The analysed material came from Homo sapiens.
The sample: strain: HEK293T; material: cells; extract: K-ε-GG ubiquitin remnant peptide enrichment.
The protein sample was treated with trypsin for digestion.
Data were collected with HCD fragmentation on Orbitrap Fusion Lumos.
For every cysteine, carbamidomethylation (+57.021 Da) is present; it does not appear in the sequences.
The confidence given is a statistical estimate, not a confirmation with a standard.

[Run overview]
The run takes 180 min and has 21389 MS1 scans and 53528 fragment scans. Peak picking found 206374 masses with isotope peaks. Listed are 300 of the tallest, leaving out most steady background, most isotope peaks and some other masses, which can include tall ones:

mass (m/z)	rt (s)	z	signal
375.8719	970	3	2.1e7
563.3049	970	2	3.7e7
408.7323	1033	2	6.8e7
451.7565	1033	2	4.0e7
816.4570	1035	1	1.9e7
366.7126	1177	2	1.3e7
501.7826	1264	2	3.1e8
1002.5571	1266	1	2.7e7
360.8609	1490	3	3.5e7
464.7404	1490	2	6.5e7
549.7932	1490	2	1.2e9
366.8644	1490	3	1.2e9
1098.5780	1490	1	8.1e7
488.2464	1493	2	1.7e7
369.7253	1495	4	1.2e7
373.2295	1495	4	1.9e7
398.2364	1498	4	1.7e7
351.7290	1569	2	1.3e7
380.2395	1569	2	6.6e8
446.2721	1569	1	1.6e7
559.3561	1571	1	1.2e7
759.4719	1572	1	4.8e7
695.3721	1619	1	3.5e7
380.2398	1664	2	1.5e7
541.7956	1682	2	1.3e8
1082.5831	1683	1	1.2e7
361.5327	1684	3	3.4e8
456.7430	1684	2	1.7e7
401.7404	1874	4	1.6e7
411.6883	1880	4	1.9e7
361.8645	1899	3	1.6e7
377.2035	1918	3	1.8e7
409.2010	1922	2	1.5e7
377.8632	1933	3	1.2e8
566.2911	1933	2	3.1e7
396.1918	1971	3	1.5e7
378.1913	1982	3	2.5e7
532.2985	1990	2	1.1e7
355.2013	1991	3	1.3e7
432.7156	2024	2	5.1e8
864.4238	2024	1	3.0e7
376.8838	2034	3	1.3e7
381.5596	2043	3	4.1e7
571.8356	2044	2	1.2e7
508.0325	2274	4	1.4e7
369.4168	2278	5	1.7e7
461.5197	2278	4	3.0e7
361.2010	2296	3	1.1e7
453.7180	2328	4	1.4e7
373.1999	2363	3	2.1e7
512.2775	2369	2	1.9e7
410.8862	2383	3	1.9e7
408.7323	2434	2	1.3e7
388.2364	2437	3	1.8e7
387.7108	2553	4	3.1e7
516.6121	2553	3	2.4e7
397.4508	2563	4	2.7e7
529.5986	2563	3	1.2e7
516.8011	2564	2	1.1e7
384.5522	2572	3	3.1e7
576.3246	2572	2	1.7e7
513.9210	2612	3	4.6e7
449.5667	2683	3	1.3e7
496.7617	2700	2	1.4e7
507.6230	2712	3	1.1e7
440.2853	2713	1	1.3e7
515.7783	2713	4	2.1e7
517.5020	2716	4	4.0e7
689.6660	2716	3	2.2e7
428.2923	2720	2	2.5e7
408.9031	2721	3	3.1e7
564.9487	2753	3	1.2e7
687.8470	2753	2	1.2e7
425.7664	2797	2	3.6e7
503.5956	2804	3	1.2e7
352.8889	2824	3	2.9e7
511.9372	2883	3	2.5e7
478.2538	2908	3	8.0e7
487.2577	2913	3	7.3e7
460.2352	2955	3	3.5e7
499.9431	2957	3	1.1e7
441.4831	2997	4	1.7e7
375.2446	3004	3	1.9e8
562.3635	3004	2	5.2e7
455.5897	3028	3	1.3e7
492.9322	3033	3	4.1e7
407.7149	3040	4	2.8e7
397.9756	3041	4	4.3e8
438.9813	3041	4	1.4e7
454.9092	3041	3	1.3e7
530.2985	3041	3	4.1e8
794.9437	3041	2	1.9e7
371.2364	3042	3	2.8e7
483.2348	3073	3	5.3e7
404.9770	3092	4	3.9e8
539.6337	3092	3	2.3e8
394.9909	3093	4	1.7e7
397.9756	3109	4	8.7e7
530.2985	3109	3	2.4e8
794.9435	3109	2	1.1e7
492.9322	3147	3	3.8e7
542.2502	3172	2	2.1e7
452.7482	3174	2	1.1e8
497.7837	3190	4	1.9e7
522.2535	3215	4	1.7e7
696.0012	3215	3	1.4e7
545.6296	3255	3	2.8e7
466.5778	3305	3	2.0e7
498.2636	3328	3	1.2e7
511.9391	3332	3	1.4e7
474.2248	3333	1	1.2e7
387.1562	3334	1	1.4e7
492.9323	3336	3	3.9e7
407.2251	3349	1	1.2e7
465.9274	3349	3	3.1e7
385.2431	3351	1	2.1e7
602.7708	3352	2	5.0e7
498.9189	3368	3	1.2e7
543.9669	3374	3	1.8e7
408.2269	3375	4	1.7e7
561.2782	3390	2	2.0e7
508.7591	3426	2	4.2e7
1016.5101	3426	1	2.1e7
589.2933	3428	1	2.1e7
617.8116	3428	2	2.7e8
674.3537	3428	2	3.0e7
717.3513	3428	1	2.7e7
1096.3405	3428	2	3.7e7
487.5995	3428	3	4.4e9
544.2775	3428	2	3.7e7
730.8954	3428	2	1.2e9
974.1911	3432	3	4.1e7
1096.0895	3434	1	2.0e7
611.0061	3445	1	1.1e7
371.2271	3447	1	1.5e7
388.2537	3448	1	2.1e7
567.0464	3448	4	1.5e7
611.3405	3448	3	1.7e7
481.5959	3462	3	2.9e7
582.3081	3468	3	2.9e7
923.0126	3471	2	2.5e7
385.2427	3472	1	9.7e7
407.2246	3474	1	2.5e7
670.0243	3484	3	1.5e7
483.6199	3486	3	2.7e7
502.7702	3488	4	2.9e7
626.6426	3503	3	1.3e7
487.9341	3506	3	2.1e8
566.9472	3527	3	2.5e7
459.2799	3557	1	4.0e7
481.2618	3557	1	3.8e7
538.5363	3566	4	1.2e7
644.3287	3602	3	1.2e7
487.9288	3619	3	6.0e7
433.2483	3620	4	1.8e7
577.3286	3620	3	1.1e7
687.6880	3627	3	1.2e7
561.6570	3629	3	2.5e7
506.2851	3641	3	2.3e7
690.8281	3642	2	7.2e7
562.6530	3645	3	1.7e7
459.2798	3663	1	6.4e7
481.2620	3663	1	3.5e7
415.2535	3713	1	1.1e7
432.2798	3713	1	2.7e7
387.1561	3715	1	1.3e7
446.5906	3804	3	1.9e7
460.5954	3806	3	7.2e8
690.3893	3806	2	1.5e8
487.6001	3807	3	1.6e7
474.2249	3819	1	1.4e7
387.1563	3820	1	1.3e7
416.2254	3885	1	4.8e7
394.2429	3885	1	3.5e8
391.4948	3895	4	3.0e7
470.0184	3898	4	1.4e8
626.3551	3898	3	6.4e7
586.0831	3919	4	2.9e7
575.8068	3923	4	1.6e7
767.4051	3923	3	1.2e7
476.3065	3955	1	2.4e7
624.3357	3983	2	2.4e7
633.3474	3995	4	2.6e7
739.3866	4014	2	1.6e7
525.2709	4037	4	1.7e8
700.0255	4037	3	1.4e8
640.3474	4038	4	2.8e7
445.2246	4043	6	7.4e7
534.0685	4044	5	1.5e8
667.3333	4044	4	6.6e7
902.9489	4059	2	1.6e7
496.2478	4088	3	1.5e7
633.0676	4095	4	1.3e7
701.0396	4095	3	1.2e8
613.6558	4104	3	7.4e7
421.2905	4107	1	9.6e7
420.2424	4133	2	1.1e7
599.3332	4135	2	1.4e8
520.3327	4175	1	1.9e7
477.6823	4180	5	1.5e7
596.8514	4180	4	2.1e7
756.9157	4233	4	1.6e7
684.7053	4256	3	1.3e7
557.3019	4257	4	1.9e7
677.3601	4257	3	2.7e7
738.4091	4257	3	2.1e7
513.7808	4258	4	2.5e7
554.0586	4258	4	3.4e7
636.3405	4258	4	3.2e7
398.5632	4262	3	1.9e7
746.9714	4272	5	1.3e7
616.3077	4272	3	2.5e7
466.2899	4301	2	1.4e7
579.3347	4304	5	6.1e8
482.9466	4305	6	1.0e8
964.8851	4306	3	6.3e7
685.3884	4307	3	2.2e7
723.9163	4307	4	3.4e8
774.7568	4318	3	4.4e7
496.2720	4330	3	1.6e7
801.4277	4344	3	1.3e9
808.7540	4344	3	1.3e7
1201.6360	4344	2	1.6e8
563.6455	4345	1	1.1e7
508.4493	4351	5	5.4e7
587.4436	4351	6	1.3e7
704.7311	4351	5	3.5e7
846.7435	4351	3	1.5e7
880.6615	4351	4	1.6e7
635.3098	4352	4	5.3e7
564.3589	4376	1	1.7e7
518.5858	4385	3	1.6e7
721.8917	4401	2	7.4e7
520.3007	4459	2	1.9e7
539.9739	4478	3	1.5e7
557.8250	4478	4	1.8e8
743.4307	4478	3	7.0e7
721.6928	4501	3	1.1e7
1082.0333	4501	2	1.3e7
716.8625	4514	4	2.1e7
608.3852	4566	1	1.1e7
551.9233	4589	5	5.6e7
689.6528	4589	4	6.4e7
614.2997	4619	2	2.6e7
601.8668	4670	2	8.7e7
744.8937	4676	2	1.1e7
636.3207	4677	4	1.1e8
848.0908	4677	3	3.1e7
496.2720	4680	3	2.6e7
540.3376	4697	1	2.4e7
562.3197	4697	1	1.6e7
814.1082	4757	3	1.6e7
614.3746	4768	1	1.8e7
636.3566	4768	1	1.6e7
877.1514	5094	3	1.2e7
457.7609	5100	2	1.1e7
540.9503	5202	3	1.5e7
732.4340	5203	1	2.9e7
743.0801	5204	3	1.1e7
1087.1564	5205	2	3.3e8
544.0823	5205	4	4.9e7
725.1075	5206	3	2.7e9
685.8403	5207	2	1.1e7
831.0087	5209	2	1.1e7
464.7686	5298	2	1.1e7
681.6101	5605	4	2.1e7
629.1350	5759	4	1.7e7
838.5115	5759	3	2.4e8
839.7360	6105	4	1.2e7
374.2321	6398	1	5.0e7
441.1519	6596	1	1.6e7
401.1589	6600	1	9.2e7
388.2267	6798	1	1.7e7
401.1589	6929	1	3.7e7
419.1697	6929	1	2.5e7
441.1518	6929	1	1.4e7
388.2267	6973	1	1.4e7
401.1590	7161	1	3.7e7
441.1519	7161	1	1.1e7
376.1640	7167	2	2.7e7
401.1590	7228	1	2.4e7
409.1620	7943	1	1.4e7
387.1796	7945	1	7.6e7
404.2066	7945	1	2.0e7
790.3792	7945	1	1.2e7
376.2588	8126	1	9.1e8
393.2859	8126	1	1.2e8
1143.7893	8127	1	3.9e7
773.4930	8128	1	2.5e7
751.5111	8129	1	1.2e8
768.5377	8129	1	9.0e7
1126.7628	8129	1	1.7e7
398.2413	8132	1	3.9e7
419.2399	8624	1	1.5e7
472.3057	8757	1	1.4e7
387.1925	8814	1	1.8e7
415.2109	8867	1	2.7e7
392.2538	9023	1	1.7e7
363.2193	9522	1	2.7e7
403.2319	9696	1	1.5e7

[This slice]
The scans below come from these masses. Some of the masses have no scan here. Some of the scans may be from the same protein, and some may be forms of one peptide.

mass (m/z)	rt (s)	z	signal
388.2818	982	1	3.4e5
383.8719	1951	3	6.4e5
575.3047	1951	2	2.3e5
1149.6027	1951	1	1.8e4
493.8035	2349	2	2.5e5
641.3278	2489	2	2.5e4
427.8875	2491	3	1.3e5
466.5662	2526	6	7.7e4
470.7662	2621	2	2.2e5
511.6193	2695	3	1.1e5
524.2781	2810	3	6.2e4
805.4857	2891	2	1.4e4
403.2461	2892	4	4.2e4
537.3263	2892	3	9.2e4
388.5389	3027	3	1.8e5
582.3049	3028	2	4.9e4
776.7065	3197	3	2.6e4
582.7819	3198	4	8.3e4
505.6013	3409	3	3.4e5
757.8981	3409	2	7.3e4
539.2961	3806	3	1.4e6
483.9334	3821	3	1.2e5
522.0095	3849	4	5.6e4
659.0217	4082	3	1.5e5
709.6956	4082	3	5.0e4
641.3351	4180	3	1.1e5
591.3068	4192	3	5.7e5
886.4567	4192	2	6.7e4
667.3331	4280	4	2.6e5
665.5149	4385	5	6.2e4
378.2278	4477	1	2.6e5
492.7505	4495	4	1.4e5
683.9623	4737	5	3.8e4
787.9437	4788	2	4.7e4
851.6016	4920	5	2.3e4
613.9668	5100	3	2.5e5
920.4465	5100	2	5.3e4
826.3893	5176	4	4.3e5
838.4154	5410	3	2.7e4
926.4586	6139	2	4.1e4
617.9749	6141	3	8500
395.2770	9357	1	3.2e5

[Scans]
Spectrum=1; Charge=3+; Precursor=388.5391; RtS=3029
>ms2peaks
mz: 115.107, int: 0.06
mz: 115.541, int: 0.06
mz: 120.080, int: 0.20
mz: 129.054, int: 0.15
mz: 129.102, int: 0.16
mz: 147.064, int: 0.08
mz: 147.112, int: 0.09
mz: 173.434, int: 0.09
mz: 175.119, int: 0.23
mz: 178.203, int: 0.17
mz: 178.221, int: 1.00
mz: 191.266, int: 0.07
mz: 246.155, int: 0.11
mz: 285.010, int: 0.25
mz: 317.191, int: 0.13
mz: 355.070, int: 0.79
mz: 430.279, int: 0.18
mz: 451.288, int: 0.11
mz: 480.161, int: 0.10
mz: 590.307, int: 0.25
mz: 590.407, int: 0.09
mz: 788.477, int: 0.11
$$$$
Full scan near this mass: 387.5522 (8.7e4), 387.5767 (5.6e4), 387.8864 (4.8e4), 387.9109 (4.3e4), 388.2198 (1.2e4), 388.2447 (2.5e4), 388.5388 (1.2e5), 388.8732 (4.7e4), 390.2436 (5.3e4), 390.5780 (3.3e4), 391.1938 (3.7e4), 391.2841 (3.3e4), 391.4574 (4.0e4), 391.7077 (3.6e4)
Assignments: y1 (175.119); y2 (246.155); y3 (317.191); y4 (430.279); y5 (590.307)
Ranking:
* MSLK(+114.04)CLAAR | 0.99

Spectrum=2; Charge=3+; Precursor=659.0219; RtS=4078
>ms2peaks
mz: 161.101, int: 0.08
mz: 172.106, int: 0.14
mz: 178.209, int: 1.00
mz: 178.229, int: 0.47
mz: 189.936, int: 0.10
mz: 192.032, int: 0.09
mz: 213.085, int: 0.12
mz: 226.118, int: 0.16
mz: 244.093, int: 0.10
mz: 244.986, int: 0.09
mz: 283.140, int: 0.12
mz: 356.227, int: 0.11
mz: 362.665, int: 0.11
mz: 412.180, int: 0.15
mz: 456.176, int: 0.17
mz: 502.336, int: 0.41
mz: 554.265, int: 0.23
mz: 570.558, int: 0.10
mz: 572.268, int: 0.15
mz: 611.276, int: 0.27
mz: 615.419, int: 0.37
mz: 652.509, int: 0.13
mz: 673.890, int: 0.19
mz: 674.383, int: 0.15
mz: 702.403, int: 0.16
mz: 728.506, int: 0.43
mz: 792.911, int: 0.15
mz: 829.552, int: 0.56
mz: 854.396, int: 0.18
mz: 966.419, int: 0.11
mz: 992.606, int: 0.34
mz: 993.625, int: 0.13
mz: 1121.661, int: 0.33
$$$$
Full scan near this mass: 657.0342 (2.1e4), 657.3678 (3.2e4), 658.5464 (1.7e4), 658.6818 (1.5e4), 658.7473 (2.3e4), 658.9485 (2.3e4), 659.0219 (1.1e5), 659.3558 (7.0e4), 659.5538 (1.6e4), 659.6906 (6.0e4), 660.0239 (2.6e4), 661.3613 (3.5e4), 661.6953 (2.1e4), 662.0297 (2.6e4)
Assignments: y3 (502.336); y4 (615.419); y5 (728.506); y6 (829.552); y7 (992.606); y8 (1121.661); y10(2+) (673.890); y11(2+) (702.403); b6 (572.268); b9 (854.396); b2-NH3 (213.085); b5-NH3 (456.176); b6-H2O (554.265); b7-H2O (611.276); b10-NH3 (966.419); int. PQ (226.118); int. GEG (244.093); int. GPQ (283.140); int. LK(+114.04) (356.227)
Ranking:
* QTGEGVGPQEYTLLK(+114.04)LK | 0.95

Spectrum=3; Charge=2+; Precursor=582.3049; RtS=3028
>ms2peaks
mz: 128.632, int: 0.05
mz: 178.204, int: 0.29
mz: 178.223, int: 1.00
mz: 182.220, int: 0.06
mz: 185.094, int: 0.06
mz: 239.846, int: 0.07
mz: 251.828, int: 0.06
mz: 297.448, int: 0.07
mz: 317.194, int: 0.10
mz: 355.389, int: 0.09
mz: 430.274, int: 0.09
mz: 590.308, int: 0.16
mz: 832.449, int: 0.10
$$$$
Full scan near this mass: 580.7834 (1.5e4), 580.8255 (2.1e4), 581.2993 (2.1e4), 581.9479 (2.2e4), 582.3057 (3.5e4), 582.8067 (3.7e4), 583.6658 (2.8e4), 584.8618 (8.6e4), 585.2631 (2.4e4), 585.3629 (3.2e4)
Same neutral mass as scan 1, at another charge and at about the same time. Shared peaks include that scan's y3, y4 and y5.
Assignments: y3 (317.194); y4 (430.274); y5 (590.308); y6 (832.449)
Ranking:
* MSLK(+114.04)CLAAR | 0.99

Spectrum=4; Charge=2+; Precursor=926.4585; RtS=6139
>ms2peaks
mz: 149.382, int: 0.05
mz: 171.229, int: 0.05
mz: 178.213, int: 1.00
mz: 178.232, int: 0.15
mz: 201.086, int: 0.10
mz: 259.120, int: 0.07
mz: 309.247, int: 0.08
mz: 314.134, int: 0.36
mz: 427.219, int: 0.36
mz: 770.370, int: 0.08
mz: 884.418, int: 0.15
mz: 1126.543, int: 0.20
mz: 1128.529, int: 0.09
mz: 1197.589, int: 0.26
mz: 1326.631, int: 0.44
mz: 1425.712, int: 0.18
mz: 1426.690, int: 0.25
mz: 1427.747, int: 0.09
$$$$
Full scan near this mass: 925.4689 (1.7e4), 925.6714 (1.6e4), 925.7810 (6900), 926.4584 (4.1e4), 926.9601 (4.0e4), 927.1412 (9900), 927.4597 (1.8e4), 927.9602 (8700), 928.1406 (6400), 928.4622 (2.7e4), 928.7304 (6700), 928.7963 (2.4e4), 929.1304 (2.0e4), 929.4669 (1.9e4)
Assignments: y6 (770.370); y7 (884.418); y8 (1126.543); y9 (1197.589); y10 (1326.631); y11 (1425.712); b3 (314.134); b4 (427.219); int. AE (201.086)
Ranking:
* (+42.01)-AAELVEAK(+114.04)NMVMSFR | 0.99

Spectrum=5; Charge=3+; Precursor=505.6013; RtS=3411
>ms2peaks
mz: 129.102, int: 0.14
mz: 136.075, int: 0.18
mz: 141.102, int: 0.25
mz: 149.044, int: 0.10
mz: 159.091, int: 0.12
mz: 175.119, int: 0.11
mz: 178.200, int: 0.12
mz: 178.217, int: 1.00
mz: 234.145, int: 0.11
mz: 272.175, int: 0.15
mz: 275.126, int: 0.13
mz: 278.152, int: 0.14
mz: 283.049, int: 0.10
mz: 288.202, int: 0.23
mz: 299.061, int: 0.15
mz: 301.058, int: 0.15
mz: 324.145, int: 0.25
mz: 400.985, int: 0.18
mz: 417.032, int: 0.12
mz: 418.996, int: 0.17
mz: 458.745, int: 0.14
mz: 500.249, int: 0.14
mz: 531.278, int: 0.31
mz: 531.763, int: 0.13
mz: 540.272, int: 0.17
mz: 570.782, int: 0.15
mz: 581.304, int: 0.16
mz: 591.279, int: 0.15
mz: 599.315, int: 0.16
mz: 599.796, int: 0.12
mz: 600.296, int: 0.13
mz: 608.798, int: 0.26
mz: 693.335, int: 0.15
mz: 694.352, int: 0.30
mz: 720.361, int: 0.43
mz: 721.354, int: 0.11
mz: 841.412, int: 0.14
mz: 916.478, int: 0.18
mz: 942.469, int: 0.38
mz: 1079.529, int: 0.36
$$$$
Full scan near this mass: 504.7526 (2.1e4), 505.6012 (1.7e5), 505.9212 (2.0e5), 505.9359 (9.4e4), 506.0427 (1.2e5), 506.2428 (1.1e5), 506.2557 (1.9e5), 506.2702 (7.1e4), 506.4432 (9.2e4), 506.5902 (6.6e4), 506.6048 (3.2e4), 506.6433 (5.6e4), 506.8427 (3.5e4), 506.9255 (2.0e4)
Assignments: y2 (278.152); y6 (720.361); y8 (916.478); y8(2+) (458.745); b3 (500.249); b4 (599.315); y1-H2O (129.102); b4-H2O (581.304)
Ranking:
* EK(+114.04)QVPVDVVEMK | 0.90

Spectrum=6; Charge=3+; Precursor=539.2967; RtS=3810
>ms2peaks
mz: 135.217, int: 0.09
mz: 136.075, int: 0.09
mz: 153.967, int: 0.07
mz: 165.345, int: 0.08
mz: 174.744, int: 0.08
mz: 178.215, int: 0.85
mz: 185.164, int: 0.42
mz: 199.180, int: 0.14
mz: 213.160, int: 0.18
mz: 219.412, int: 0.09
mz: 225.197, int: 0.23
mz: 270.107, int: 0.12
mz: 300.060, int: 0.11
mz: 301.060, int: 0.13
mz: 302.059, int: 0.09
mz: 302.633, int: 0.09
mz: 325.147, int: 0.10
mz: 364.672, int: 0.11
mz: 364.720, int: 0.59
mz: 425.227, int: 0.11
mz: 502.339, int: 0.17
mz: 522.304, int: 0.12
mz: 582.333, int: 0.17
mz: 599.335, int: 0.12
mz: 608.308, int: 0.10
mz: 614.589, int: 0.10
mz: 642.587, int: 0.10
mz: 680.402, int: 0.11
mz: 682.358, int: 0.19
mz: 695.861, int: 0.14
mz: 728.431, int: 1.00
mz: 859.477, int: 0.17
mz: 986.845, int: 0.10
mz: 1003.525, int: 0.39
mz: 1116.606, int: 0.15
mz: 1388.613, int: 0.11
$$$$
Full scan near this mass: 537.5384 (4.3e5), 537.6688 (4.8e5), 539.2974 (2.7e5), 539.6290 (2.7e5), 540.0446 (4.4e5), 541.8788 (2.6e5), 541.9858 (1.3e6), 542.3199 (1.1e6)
Assignments: y3 (502.339); y5 (728.431); y5(2+) (364.720); y6 (859.477); y8 (1003.525); y9 (1116.606); b2 (213.160); a2 (185.164)
Ranking:
* VIASELGSMPELK(+114.04)K | 0.60
* VIASELGSMPELKK(+114.04) | 0.30
These differ only in where the modification sits.

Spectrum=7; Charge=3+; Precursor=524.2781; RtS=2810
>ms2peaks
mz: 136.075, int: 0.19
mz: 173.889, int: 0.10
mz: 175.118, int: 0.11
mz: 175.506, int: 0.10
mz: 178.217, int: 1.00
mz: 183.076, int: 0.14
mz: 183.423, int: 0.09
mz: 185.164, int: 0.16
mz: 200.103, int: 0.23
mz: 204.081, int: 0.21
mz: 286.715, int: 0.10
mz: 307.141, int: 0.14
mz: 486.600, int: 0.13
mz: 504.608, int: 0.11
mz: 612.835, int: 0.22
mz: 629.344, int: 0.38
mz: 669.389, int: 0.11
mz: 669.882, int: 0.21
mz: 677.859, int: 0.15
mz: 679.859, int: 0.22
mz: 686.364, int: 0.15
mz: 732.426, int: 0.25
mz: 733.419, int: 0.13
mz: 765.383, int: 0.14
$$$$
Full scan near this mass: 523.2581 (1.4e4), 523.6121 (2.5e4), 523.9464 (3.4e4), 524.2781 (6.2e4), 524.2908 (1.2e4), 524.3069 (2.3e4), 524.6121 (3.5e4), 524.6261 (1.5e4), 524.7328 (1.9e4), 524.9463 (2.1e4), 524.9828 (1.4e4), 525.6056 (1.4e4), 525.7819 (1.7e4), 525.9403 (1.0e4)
Assignments: y1 (175.118); y6 (732.426); y10(2+) (629.344); y11(2+) (686.364); b2 (200.103); b2-NH3 (183.076)
Ranking:
* AQNPDAK(+114.04)TTELIR | 0.90

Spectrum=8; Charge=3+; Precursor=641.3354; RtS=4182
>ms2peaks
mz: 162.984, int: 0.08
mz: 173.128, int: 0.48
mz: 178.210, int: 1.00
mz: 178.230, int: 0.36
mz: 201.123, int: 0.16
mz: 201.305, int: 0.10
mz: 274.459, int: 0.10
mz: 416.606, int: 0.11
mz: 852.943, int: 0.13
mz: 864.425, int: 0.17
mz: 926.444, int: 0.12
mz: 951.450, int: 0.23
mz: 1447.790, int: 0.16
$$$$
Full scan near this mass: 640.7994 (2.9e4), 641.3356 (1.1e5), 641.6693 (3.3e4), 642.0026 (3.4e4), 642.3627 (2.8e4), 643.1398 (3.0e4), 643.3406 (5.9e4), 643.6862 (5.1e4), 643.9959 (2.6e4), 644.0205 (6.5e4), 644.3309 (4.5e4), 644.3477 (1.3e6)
Assignments: y7 (864.425); y8 (951.450); b2 (201.123); y14-NH3(2+) (852.943); a2 (173.128)
Ranking:
* SLSTK(+114.04)INLSDMQTEIK | 0.60
* something else | 0.40

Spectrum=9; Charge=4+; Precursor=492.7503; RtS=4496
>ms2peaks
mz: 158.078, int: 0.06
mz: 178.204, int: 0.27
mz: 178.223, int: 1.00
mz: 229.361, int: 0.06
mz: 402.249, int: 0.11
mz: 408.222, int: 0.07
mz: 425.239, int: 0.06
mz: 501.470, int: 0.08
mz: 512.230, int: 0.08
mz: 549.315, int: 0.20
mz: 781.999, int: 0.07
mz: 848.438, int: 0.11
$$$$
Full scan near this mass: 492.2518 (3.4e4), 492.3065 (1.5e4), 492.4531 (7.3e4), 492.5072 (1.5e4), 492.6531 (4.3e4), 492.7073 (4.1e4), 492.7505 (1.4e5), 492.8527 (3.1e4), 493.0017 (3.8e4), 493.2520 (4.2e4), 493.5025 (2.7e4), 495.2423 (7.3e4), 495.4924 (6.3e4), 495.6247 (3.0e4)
Assignments: y3 (402.249); y4 (549.315); y7 (848.438)
Ranking:
* K(+114.04)DWYDVKAPAMFNIR | 0.30
* KDWYDVK(+114.04)APAMFNIR | 0.25
* something else | 0.45
These differ only in where the modification sits.

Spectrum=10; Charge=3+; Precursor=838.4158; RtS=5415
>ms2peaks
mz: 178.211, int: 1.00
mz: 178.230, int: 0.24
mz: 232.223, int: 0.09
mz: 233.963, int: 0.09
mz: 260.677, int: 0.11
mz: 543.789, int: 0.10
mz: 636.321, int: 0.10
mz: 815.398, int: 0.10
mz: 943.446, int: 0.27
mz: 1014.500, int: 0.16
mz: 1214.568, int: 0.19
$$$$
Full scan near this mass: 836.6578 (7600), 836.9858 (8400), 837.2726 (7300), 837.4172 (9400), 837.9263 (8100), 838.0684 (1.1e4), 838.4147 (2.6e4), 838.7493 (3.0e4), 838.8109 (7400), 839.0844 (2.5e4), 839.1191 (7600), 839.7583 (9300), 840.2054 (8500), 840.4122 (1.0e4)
Assignments: y7 (815.398); y9 (943.446); y10 (1014.500); y12 (1214.568)
Ranking:
* SAQDK(+114.04)ALLQMVEAAGAAEDDPLR | 0.60
* something else | 0.40

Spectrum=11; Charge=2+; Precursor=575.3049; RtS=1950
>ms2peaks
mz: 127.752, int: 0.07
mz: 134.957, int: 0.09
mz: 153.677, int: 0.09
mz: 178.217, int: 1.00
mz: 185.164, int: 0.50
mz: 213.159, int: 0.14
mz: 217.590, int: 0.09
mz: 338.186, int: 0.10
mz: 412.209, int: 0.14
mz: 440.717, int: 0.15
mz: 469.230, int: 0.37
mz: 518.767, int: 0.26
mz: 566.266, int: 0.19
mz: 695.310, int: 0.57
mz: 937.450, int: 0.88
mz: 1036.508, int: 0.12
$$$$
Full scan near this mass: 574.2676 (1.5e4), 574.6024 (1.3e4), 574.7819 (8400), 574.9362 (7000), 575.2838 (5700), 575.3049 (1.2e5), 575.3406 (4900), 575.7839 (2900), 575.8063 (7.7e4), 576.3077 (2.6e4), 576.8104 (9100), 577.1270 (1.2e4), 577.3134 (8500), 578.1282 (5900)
Assignments: y2 (338.186); y4 (566.266); y5 (695.310); y6 (937.450); y6(2+) (469.230); y7 (1036.508); y7(2+) (518.767); b2 (213.159); a2 (185.164)
Ranking:
* LVK(+114.04)ENNYR | 0.99

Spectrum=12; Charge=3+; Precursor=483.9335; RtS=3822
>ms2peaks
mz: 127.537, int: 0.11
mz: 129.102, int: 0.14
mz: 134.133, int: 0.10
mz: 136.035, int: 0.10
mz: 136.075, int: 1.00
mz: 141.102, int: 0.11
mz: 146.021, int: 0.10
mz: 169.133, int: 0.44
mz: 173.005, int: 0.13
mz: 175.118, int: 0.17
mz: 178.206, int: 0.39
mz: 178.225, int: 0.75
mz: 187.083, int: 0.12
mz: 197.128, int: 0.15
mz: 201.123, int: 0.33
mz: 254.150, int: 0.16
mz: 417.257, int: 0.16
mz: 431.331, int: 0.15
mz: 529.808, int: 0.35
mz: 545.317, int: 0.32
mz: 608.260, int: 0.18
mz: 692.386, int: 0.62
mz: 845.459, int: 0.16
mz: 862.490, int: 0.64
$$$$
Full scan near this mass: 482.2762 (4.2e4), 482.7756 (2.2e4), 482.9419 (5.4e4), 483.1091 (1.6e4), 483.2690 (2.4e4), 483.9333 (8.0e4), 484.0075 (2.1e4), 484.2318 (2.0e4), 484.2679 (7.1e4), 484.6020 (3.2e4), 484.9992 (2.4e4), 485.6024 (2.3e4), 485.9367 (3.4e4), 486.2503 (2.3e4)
Assignments: y1 (175.118); y2 (417.257); y3 (545.317); y4 (692.386); y6 (862.490); y8(2+) (529.808); y6-NH3 (845.459); a2 (201.123); int. PV-CO (169.133); int. PV (197.128); int. PVG (254.150); Y immonium (136.075)
Ranking:
* EVYPVGIFQK(+114.04)R | 0.99

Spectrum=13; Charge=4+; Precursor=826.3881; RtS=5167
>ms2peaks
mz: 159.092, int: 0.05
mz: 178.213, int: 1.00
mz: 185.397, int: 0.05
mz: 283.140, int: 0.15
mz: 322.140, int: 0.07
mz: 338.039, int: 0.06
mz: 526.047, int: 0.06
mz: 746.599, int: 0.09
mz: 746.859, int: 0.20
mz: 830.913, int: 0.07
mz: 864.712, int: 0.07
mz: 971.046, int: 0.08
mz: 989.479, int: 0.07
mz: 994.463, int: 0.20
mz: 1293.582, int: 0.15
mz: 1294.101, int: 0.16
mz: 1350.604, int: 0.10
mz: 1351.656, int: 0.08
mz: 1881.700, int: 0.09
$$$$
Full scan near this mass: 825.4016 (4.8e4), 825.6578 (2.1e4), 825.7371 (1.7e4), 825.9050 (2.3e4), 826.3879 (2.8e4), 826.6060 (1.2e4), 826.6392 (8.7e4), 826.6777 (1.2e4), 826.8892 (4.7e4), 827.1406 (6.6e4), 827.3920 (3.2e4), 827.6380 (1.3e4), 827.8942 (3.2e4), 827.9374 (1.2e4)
Assignments: none
Ranking: none found

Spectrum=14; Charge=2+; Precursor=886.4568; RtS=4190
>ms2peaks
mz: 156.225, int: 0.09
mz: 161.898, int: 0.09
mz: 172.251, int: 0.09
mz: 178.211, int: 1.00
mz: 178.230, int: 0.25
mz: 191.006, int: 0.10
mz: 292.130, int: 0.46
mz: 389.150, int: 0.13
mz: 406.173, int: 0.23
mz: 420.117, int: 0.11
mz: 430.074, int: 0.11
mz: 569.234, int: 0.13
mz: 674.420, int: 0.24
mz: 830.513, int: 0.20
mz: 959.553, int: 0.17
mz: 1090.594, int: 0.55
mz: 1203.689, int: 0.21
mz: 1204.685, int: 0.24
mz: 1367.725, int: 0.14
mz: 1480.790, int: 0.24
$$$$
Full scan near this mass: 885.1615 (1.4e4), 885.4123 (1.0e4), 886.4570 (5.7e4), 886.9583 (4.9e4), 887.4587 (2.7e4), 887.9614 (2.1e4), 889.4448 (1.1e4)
Assignments: y5 (674.420); y7 (830.513); y8 (959.553); y9 (1090.594); y10 (1203.689); y12 (1480.790); b2 (292.130); b3 (406.173); b4 (569.234); b3-NH3 (389.150); y10+i (1204.685)
Ranking:
* YQNYIMEGVK(+114.04)ATIK | 0.95

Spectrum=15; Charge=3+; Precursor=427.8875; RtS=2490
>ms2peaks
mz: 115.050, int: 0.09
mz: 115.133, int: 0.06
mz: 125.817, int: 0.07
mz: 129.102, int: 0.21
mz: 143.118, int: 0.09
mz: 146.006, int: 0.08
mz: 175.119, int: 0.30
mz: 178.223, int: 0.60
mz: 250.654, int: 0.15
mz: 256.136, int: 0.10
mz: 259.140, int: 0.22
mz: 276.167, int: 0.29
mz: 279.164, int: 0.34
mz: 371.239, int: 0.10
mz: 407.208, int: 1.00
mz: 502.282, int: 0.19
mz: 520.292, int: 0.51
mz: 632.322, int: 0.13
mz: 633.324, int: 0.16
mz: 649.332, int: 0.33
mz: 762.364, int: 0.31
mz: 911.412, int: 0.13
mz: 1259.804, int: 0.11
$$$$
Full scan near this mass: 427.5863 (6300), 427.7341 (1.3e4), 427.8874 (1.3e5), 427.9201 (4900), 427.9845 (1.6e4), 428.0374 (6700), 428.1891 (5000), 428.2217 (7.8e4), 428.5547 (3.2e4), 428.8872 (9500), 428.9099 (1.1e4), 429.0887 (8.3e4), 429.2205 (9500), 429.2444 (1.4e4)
Assignments: y1 (175.119); y2 (276.167); y3 (407.208); y4 (520.292); y5 (649.332); y7 (911.412); b2 (371.239); b3 (502.282); b4 (633.324); b5 (762.364); y2-NH3 (259.140)
Ranking:
* KK(+114.04)MMEIMTR | 0.90
* K(+114.04)KMMEIMTR | 0.05
These differ only in where the modification sits.

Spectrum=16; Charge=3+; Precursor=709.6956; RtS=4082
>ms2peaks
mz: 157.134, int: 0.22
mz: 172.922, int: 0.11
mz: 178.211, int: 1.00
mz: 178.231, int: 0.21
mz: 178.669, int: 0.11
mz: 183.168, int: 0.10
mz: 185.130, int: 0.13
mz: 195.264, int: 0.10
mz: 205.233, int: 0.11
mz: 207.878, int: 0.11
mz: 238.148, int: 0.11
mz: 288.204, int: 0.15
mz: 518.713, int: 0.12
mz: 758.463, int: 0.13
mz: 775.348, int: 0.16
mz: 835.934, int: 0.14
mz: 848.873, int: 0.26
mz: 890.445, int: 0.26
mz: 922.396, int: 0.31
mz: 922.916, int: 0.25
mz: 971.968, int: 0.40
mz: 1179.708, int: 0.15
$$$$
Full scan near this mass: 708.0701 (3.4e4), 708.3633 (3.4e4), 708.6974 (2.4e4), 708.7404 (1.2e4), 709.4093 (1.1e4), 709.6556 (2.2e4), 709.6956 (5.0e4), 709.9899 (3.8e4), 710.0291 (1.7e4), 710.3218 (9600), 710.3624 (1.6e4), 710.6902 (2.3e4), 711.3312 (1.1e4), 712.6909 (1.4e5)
Assignments: y2 (288.204); y14(2+) (890.445); y15(2+) (971.968); b2 (185.130); a2 (157.134)
Ranking:
* AIYSSFKDDVDLK(+114.04)QDLR | 0.35
* AIYSSFK(+114.04)DDVDLKQDLR | 0.25
* something else | 0.40
These differ only in where the modification sits.

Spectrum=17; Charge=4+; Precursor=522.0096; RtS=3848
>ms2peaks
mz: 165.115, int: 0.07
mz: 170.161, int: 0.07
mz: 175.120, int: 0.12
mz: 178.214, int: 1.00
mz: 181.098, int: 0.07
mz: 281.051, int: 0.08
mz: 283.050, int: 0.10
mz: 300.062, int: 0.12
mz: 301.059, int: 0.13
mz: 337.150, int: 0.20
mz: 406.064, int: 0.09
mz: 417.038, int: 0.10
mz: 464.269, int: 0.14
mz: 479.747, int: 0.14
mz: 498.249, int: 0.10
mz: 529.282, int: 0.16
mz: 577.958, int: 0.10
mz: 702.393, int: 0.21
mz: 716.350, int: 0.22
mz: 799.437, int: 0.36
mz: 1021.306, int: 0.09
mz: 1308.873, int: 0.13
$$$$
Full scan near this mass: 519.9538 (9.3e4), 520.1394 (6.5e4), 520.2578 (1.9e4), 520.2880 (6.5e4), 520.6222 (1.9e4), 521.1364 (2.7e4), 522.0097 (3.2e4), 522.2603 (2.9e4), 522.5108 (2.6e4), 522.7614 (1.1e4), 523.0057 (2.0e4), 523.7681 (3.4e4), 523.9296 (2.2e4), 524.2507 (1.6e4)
Assignments: y1 (175.120); y4 (498.249); y6 (716.350); y7(2+) (479.747); y8(2+) (529.282); b3-H2O (337.150)
Ranking:
* EPQPAASEAFVK(+114.04)FADAHR | 0.90

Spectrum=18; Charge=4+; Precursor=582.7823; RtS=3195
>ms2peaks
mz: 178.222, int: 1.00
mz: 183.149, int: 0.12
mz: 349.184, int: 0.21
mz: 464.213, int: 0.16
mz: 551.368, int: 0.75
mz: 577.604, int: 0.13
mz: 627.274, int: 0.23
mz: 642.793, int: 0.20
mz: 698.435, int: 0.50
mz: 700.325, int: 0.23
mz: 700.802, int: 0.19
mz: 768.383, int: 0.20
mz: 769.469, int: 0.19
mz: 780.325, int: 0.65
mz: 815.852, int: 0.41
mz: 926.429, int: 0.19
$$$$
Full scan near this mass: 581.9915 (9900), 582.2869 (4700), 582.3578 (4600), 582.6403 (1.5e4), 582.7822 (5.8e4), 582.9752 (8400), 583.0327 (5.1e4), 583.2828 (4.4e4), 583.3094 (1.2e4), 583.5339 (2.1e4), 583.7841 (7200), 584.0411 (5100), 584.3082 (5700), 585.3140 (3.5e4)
Assignments: y3 (349.184); y4 (464.213); y5 (627.274); y7 (926.429); y10(2+) (642.793); y12(2+) (780.325); y13(2+) (815.852); b5 (551.368); b6 (698.435); b7 (769.469)
Ranking:
* RPLLAFACDDKDGK(+114.04)YDSSR | 0.85
* something else | 0.15

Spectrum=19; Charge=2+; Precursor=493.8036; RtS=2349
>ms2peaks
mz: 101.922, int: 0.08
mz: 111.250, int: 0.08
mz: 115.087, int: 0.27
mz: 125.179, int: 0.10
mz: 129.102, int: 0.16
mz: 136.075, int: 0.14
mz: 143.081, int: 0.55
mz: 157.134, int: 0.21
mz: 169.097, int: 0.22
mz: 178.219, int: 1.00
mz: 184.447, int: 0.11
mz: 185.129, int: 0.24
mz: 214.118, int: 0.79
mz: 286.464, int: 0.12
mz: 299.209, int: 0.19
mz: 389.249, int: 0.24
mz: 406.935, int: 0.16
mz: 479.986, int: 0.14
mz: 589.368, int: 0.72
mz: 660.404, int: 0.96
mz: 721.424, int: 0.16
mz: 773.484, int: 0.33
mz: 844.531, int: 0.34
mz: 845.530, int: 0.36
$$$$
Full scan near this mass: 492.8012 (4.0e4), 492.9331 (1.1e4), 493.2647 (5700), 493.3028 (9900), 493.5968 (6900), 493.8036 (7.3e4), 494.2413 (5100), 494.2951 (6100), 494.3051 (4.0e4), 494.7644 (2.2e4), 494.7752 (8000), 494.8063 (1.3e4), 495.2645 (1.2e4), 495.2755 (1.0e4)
Assignments: y2 (389.249); y4 (589.368); y5 (660.404); y6 (773.484); y7 (844.531); b2 (143.081); b3 (214.118); y1-H2O (129.102); a2 (115.087); int. AL-CO (157.134); int. AL (185.129); y7+i (845.530)
Ranking:
* AAALASLK(+114.04)K | 0.95

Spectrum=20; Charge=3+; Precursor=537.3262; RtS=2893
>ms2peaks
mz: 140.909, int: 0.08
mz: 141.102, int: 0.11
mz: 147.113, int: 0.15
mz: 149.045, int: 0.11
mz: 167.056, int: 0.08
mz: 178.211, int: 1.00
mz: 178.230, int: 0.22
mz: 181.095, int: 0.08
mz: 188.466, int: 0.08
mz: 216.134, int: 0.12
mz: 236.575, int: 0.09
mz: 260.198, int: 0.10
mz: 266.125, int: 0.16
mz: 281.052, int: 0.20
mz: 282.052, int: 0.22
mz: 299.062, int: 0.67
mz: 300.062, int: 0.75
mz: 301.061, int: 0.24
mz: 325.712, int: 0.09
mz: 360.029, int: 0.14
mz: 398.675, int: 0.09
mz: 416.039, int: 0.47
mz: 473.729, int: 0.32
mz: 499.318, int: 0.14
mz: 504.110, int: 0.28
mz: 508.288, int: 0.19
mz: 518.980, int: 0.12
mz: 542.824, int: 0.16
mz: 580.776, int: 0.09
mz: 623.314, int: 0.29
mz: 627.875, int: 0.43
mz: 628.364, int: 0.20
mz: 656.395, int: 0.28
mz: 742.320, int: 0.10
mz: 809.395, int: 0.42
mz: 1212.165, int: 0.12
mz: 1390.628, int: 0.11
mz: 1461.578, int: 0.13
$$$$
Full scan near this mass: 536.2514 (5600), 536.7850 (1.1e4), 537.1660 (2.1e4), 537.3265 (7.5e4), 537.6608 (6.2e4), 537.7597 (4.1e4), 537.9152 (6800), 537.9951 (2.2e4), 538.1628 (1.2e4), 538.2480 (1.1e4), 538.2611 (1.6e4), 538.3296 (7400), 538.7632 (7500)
Assignments: y1 (147.113); y2 (260.198); y6 (656.395); y11(2+) (542.824); y13(2+) (627.875)
Ranking:
* K(+114.04)IAVAAASKPAVEIK | 0.90

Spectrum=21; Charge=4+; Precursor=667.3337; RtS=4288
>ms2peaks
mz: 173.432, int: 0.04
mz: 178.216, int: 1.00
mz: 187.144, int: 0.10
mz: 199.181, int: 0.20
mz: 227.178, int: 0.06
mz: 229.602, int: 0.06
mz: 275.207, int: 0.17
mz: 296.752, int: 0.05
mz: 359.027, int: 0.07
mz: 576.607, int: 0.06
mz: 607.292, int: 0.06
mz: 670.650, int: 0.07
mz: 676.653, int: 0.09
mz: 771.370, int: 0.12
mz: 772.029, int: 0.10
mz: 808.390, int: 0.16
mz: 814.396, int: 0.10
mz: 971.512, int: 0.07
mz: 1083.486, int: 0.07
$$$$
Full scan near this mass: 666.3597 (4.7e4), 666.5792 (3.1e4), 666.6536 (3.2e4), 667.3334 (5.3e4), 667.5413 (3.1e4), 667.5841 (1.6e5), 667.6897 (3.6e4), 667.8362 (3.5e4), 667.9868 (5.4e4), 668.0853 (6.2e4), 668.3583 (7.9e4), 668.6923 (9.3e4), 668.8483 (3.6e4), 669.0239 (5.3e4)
Assignments: none
Ranking: no reliable match

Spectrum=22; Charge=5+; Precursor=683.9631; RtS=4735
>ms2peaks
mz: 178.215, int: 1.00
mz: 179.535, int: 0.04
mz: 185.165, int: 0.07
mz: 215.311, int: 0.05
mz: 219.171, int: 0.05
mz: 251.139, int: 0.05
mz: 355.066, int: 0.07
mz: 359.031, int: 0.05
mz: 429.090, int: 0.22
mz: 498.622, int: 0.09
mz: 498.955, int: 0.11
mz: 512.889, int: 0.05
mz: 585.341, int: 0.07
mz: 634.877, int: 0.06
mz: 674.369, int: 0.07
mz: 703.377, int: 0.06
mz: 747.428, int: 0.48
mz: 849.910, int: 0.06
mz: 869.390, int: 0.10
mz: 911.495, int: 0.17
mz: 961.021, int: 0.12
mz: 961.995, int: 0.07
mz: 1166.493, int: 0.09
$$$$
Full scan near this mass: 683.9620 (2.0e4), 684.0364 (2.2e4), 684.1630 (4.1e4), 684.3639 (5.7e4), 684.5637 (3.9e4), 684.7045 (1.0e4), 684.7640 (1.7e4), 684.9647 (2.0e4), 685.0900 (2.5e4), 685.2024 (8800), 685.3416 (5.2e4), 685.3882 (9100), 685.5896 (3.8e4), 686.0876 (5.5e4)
Assignments: y9(2+) (585.341); y10(2+) (634.877); y12(2+) (747.428); y12(3+) (498.622); y15(2+) (911.495); y16(2+) (961.021); b8 (869.390); b18(2+) (961.995); b11-H2O (1166.493); y12(3+)+i (498.955)
Ranking:
* DRPQEADGIDSVIVVDNVPQVGPDRLEK(+114.04)LK | 0.45
* DRPQEADGIDSVIVVDNVPQVGPDRLEKLK(+114.04) | 0.10
* something else | 0.45
These differ only in where the modification sits.

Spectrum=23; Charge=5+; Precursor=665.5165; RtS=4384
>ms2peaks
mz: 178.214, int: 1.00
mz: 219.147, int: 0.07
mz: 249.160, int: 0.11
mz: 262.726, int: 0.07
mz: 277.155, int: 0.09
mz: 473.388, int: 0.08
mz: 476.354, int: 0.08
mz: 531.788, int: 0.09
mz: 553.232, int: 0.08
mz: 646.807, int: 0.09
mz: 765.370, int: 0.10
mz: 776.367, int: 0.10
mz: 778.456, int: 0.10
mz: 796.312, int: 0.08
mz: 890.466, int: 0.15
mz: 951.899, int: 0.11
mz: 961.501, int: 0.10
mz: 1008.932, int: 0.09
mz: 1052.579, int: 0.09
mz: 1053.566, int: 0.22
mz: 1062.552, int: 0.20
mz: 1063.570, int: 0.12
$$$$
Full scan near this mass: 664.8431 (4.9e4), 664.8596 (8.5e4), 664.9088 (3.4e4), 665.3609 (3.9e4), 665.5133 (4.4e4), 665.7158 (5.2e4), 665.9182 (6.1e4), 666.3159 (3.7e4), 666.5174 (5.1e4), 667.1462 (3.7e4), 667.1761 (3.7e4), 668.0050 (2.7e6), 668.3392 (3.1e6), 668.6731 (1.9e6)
Assignments: y7 (890.466); y8 (961.501); y9 (1062.552); y9(2+) (531.788); b6 (553.232); b8 (796.312); b17(2+) (951.899)
Ranking:
* GHGDSVDQLCWHPSNPDLFVTASGDK(+114.04)TIR | 0.60
* something else | 0.40

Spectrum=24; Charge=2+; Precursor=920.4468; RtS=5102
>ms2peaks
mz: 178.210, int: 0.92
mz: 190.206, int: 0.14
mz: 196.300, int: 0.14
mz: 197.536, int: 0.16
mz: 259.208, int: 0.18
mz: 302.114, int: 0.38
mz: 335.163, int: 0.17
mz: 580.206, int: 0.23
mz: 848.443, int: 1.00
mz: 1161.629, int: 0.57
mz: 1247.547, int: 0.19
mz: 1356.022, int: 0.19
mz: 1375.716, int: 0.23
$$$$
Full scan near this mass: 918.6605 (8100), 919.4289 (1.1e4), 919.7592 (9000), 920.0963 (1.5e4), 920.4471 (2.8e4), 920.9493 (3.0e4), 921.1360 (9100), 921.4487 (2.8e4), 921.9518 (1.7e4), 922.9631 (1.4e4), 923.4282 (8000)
Assignments: y7 (848.443); y9 (1161.629); y11 (1375.716); b2 (302.114); b4 (580.206)
Ranking:
* DWYDVK(+114.04)APAMFNIR | 0.90

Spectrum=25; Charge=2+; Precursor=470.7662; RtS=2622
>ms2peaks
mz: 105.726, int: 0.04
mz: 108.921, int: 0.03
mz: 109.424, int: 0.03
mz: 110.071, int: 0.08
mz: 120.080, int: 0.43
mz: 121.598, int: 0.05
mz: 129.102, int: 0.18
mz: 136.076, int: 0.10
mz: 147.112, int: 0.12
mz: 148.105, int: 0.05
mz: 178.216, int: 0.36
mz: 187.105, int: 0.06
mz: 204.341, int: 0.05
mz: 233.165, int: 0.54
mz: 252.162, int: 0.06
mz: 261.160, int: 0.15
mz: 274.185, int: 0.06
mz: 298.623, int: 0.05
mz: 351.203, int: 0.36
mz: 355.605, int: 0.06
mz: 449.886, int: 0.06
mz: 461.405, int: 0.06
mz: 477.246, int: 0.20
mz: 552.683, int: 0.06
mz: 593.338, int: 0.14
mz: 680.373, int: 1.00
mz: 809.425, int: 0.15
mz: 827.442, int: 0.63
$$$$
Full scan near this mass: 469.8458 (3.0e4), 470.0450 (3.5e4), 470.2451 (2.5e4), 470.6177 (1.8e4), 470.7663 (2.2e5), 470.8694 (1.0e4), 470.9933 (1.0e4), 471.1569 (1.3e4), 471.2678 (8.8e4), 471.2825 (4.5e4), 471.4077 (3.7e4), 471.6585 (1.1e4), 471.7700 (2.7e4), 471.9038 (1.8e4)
Assignments: y1 (147.112); y3 (351.203); y4 (593.338); y5 (680.373); y6 (827.442); b2 (261.160); y1-H2O (129.102); y2-NH3 (187.105); y6-H2O (809.425); a2 (233.165); int. FSK(+114.04) (477.246); F immonium (120.080)
Ranking:
* IFSK(+114.04)FGK | 0.99

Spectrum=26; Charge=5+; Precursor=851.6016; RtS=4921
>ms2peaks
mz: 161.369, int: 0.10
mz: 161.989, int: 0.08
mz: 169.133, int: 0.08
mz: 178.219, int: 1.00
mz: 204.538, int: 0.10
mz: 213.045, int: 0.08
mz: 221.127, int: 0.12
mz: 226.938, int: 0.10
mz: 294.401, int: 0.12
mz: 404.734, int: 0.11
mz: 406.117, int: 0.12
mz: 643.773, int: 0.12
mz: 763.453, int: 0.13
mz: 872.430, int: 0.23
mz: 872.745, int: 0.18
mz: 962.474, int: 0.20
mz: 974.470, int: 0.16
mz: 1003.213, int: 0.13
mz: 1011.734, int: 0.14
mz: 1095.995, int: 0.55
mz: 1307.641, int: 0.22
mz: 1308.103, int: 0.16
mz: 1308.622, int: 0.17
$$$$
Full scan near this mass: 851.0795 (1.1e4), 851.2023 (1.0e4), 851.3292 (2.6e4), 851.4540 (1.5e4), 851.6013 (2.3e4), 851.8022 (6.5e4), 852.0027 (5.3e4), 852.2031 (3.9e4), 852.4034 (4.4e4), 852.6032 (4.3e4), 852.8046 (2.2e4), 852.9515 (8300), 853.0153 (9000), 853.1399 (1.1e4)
Assignments: y18(2+) (1095.995); b21(2+) (1307.641); b15-NH3(2+) (974.470); a2 (221.127)
Ranking:
* FTCPVCLEVYEK(+114.04)PVQVPCGHVFCSACLQECLKPK | 0.60
* something else | 0.40

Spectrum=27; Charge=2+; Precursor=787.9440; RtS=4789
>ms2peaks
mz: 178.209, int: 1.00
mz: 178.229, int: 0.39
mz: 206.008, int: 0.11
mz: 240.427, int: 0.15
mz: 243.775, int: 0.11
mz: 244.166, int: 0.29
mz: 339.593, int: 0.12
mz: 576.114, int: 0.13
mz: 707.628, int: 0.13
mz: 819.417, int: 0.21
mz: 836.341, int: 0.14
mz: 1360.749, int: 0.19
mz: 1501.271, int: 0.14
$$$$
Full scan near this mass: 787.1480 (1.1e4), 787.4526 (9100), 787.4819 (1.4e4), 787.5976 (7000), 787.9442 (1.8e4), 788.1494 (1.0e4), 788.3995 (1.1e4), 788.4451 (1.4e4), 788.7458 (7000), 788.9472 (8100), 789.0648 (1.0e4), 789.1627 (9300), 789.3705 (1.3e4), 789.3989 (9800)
Assignments: y2 (244.166); y7 (819.417); y11 (1360.749)
Ranking:
* TLSLVK(+114.04)ELDAFPK | 0.90

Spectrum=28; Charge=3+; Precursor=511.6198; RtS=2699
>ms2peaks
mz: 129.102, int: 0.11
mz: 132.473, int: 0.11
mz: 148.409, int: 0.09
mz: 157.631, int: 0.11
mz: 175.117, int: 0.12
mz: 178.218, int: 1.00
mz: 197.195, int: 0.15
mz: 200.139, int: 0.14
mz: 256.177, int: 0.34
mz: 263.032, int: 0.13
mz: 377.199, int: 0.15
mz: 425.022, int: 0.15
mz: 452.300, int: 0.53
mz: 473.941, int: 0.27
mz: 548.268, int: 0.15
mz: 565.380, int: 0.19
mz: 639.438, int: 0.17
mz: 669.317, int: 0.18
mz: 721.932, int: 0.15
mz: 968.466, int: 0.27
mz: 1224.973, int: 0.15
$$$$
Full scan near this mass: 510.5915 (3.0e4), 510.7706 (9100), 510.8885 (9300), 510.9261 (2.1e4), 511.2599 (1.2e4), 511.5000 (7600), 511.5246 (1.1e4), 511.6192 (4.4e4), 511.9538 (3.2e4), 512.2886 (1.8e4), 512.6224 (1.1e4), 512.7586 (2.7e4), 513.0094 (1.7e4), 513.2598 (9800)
Assignments: y3 (377.199); y5 (669.317); y7 (968.466); b2 (256.177); b4 (452.300); b5 (565.380); y1-H2O (129.102)
Ranking:
* RVPVLGK(+114.04)EYTEK | 0.90

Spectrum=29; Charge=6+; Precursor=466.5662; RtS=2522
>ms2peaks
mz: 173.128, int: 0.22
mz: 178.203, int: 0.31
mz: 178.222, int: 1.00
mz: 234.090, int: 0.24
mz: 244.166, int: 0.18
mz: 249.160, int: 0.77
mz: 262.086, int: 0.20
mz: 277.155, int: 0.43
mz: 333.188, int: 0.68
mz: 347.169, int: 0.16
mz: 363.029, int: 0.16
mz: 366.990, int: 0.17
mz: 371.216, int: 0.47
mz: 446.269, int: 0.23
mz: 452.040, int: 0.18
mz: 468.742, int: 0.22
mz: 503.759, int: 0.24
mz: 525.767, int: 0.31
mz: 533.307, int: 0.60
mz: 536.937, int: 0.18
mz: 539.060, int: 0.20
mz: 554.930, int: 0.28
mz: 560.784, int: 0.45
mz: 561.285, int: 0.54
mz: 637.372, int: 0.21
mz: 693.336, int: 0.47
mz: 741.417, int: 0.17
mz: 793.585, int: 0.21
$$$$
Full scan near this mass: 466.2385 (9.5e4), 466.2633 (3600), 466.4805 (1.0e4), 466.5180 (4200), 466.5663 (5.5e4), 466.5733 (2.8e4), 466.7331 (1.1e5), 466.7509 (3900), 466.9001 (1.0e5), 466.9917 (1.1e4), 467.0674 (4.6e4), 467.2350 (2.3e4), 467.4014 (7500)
Assignments: y2 (244.166); y6 (741.417); y6(2+) (371.216); b2 (262.086); a2 (234.090)
Ranking:
* CTWQLGRPASESPHHHTAPAK(+114.04)SPK | 0.55
* something else | 0.45

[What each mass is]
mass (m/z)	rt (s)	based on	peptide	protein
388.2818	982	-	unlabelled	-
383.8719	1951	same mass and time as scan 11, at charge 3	LVK(+114.04)ENNYR	THOC3
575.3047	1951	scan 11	LVK(+114.04)ENNYR	THOC3
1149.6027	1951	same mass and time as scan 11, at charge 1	LVK(+114.04)ENNYR	THOC3
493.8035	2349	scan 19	AAALASLK(+114.04)K	SPTLC1
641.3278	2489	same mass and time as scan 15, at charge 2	KK(+114.04)MMEIMTR (site uncertain)	RPS3A
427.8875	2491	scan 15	KK(+114.04)MMEIMTR (site uncertain)	RPS3A
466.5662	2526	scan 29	CTWQLGRPASESPHHHTAPAK(+114.04)SPK (uncertain)	CBS, if the peptide is right
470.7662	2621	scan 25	IFSK(+114.04)FGK	EIF3B
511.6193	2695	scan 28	RVPVLGK(+114.04)EYTEK	LARS1
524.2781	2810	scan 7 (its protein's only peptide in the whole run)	AQNPDAK(+114.04)TTELIR	TFAM (rests on one peptide)
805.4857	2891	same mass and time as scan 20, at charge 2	K(+114.04)IAVAAASKPAVEIK	CRABP2
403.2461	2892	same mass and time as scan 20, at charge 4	K(+114.04)IAVAAASKPAVEIK	CRABP2
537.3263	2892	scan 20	K(+114.04)IAVAAASKPAVEIK	CRABP2
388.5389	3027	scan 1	MSLK(+114.04)CLAAR	FEM1B
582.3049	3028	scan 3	MSLK(+114.04)CLAAR	FEM1B
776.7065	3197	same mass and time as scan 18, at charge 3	RPLLAFACDDKDGK(+114.04)YDSSR	THOC3
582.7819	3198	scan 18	RPLLAFACDDKDGK(+114.04)YDSSR	THOC3
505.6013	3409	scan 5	EK(+114.04)QVPVDVVEMK	EIF3B
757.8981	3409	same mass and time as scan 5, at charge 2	EK(+114.04)QVPVDVVEMK	EIF3B
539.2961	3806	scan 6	VIASELGSMPELK(+114.04)K (site uncertain)	LARS1
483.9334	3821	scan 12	EVYPVGIFQK(+114.04)R	MAD2L2
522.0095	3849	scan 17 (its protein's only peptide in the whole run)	EPQPAASEAFVK(+114.04)FADAHR	PICK1 (rests on one peptide)
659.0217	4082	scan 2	QTGEGVGPQEYTLLK(+114.04)LK	LARS1
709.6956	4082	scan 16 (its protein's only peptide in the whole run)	AIYSSFKDDVDLK(+114.04)QDLR (only a guess)	KIRREL1, if the peptide is right (rests on one peptide)
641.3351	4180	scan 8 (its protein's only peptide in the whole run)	SLSTK(+114.04)INLSDMQTEIK (uncertain)	SEC22A, if the peptide is right (rests on one peptide)
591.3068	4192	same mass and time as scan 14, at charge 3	YQNYIMEGVK(+114.04)ATIK	RNF114
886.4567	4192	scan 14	YQNYIMEGVK(+114.04)ATIK	RNF114
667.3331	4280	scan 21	unlabelled	-
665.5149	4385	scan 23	GHGDSVDQLCWHPSNPDLFVTASGDK(+114.04)TIR (uncertain)	THOC3, if the peptide is right
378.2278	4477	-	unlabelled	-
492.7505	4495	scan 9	K(+114.04)DWYDVKAPAMFNIR (only a guess)	RPS3A, if the peptide is right
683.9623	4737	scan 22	DRPQEADGIDSVIVVDNVPQVGPDRLEK(+114.04)LK (only a guess)	EIF3B, if the peptide is right
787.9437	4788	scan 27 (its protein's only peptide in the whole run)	TLSLVK(+114.04)ELDAFPK	ERGIC2 (rests on one peptide)
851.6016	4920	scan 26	FTCPVCLEVYEK(+114.04)PVQVPCGHVFCSACLQECLKPK (uncertain)	RNF114, if the peptide is right
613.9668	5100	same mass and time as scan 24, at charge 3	DWYDVK(+114.04)APAMFNIR	RPS3A
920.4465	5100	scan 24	DWYDVK(+114.04)APAMFNIR	RPS3A
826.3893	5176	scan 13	unlabelled	-
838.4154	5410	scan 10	SAQDK(+114.04)ALLQMVEAAGAAEDDPLR (uncertain)	SLC4A2, if the peptide is right
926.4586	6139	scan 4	(+42.01)-AAELVEAK(+114.04)NMVMSFR	PIAS4
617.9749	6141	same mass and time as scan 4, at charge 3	(+42.01)-AAELVEAK(+114.04)NMVMSFR	PIAS4
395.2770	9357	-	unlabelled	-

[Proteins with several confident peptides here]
- Scans 2, 6 and 28: 3 peptides of Leucine--tRNA ligase, cytoplasmic (LARS1, Q9P2J5). These scans cover residues 254-270, 971-984 and 1127-1138 of its 1176 residues.
- Scans 5 and 25: 2 peptides of Eukaryotic translation initiation factor 3 subunit B (EIF3B, P55884). These scans cover residues 210-216 and 551-562 of its 814 residues. Scan 22 may belong here too.
- Scans 11 and 18: 2 peptides of THO complex subunit 3 (THOC3, Q96J01). These scans cover residues 89-96 and 319-337 of its 351 residues. Scan 23 may belong here too.
- Scans 15 and 24: 2 peptides of Small ribosomal subunit protein eS1 (RPS3A, P61247). These scans cover residues 29-42 and 166-174 of its 264 residues. Scan 9 may belong here too.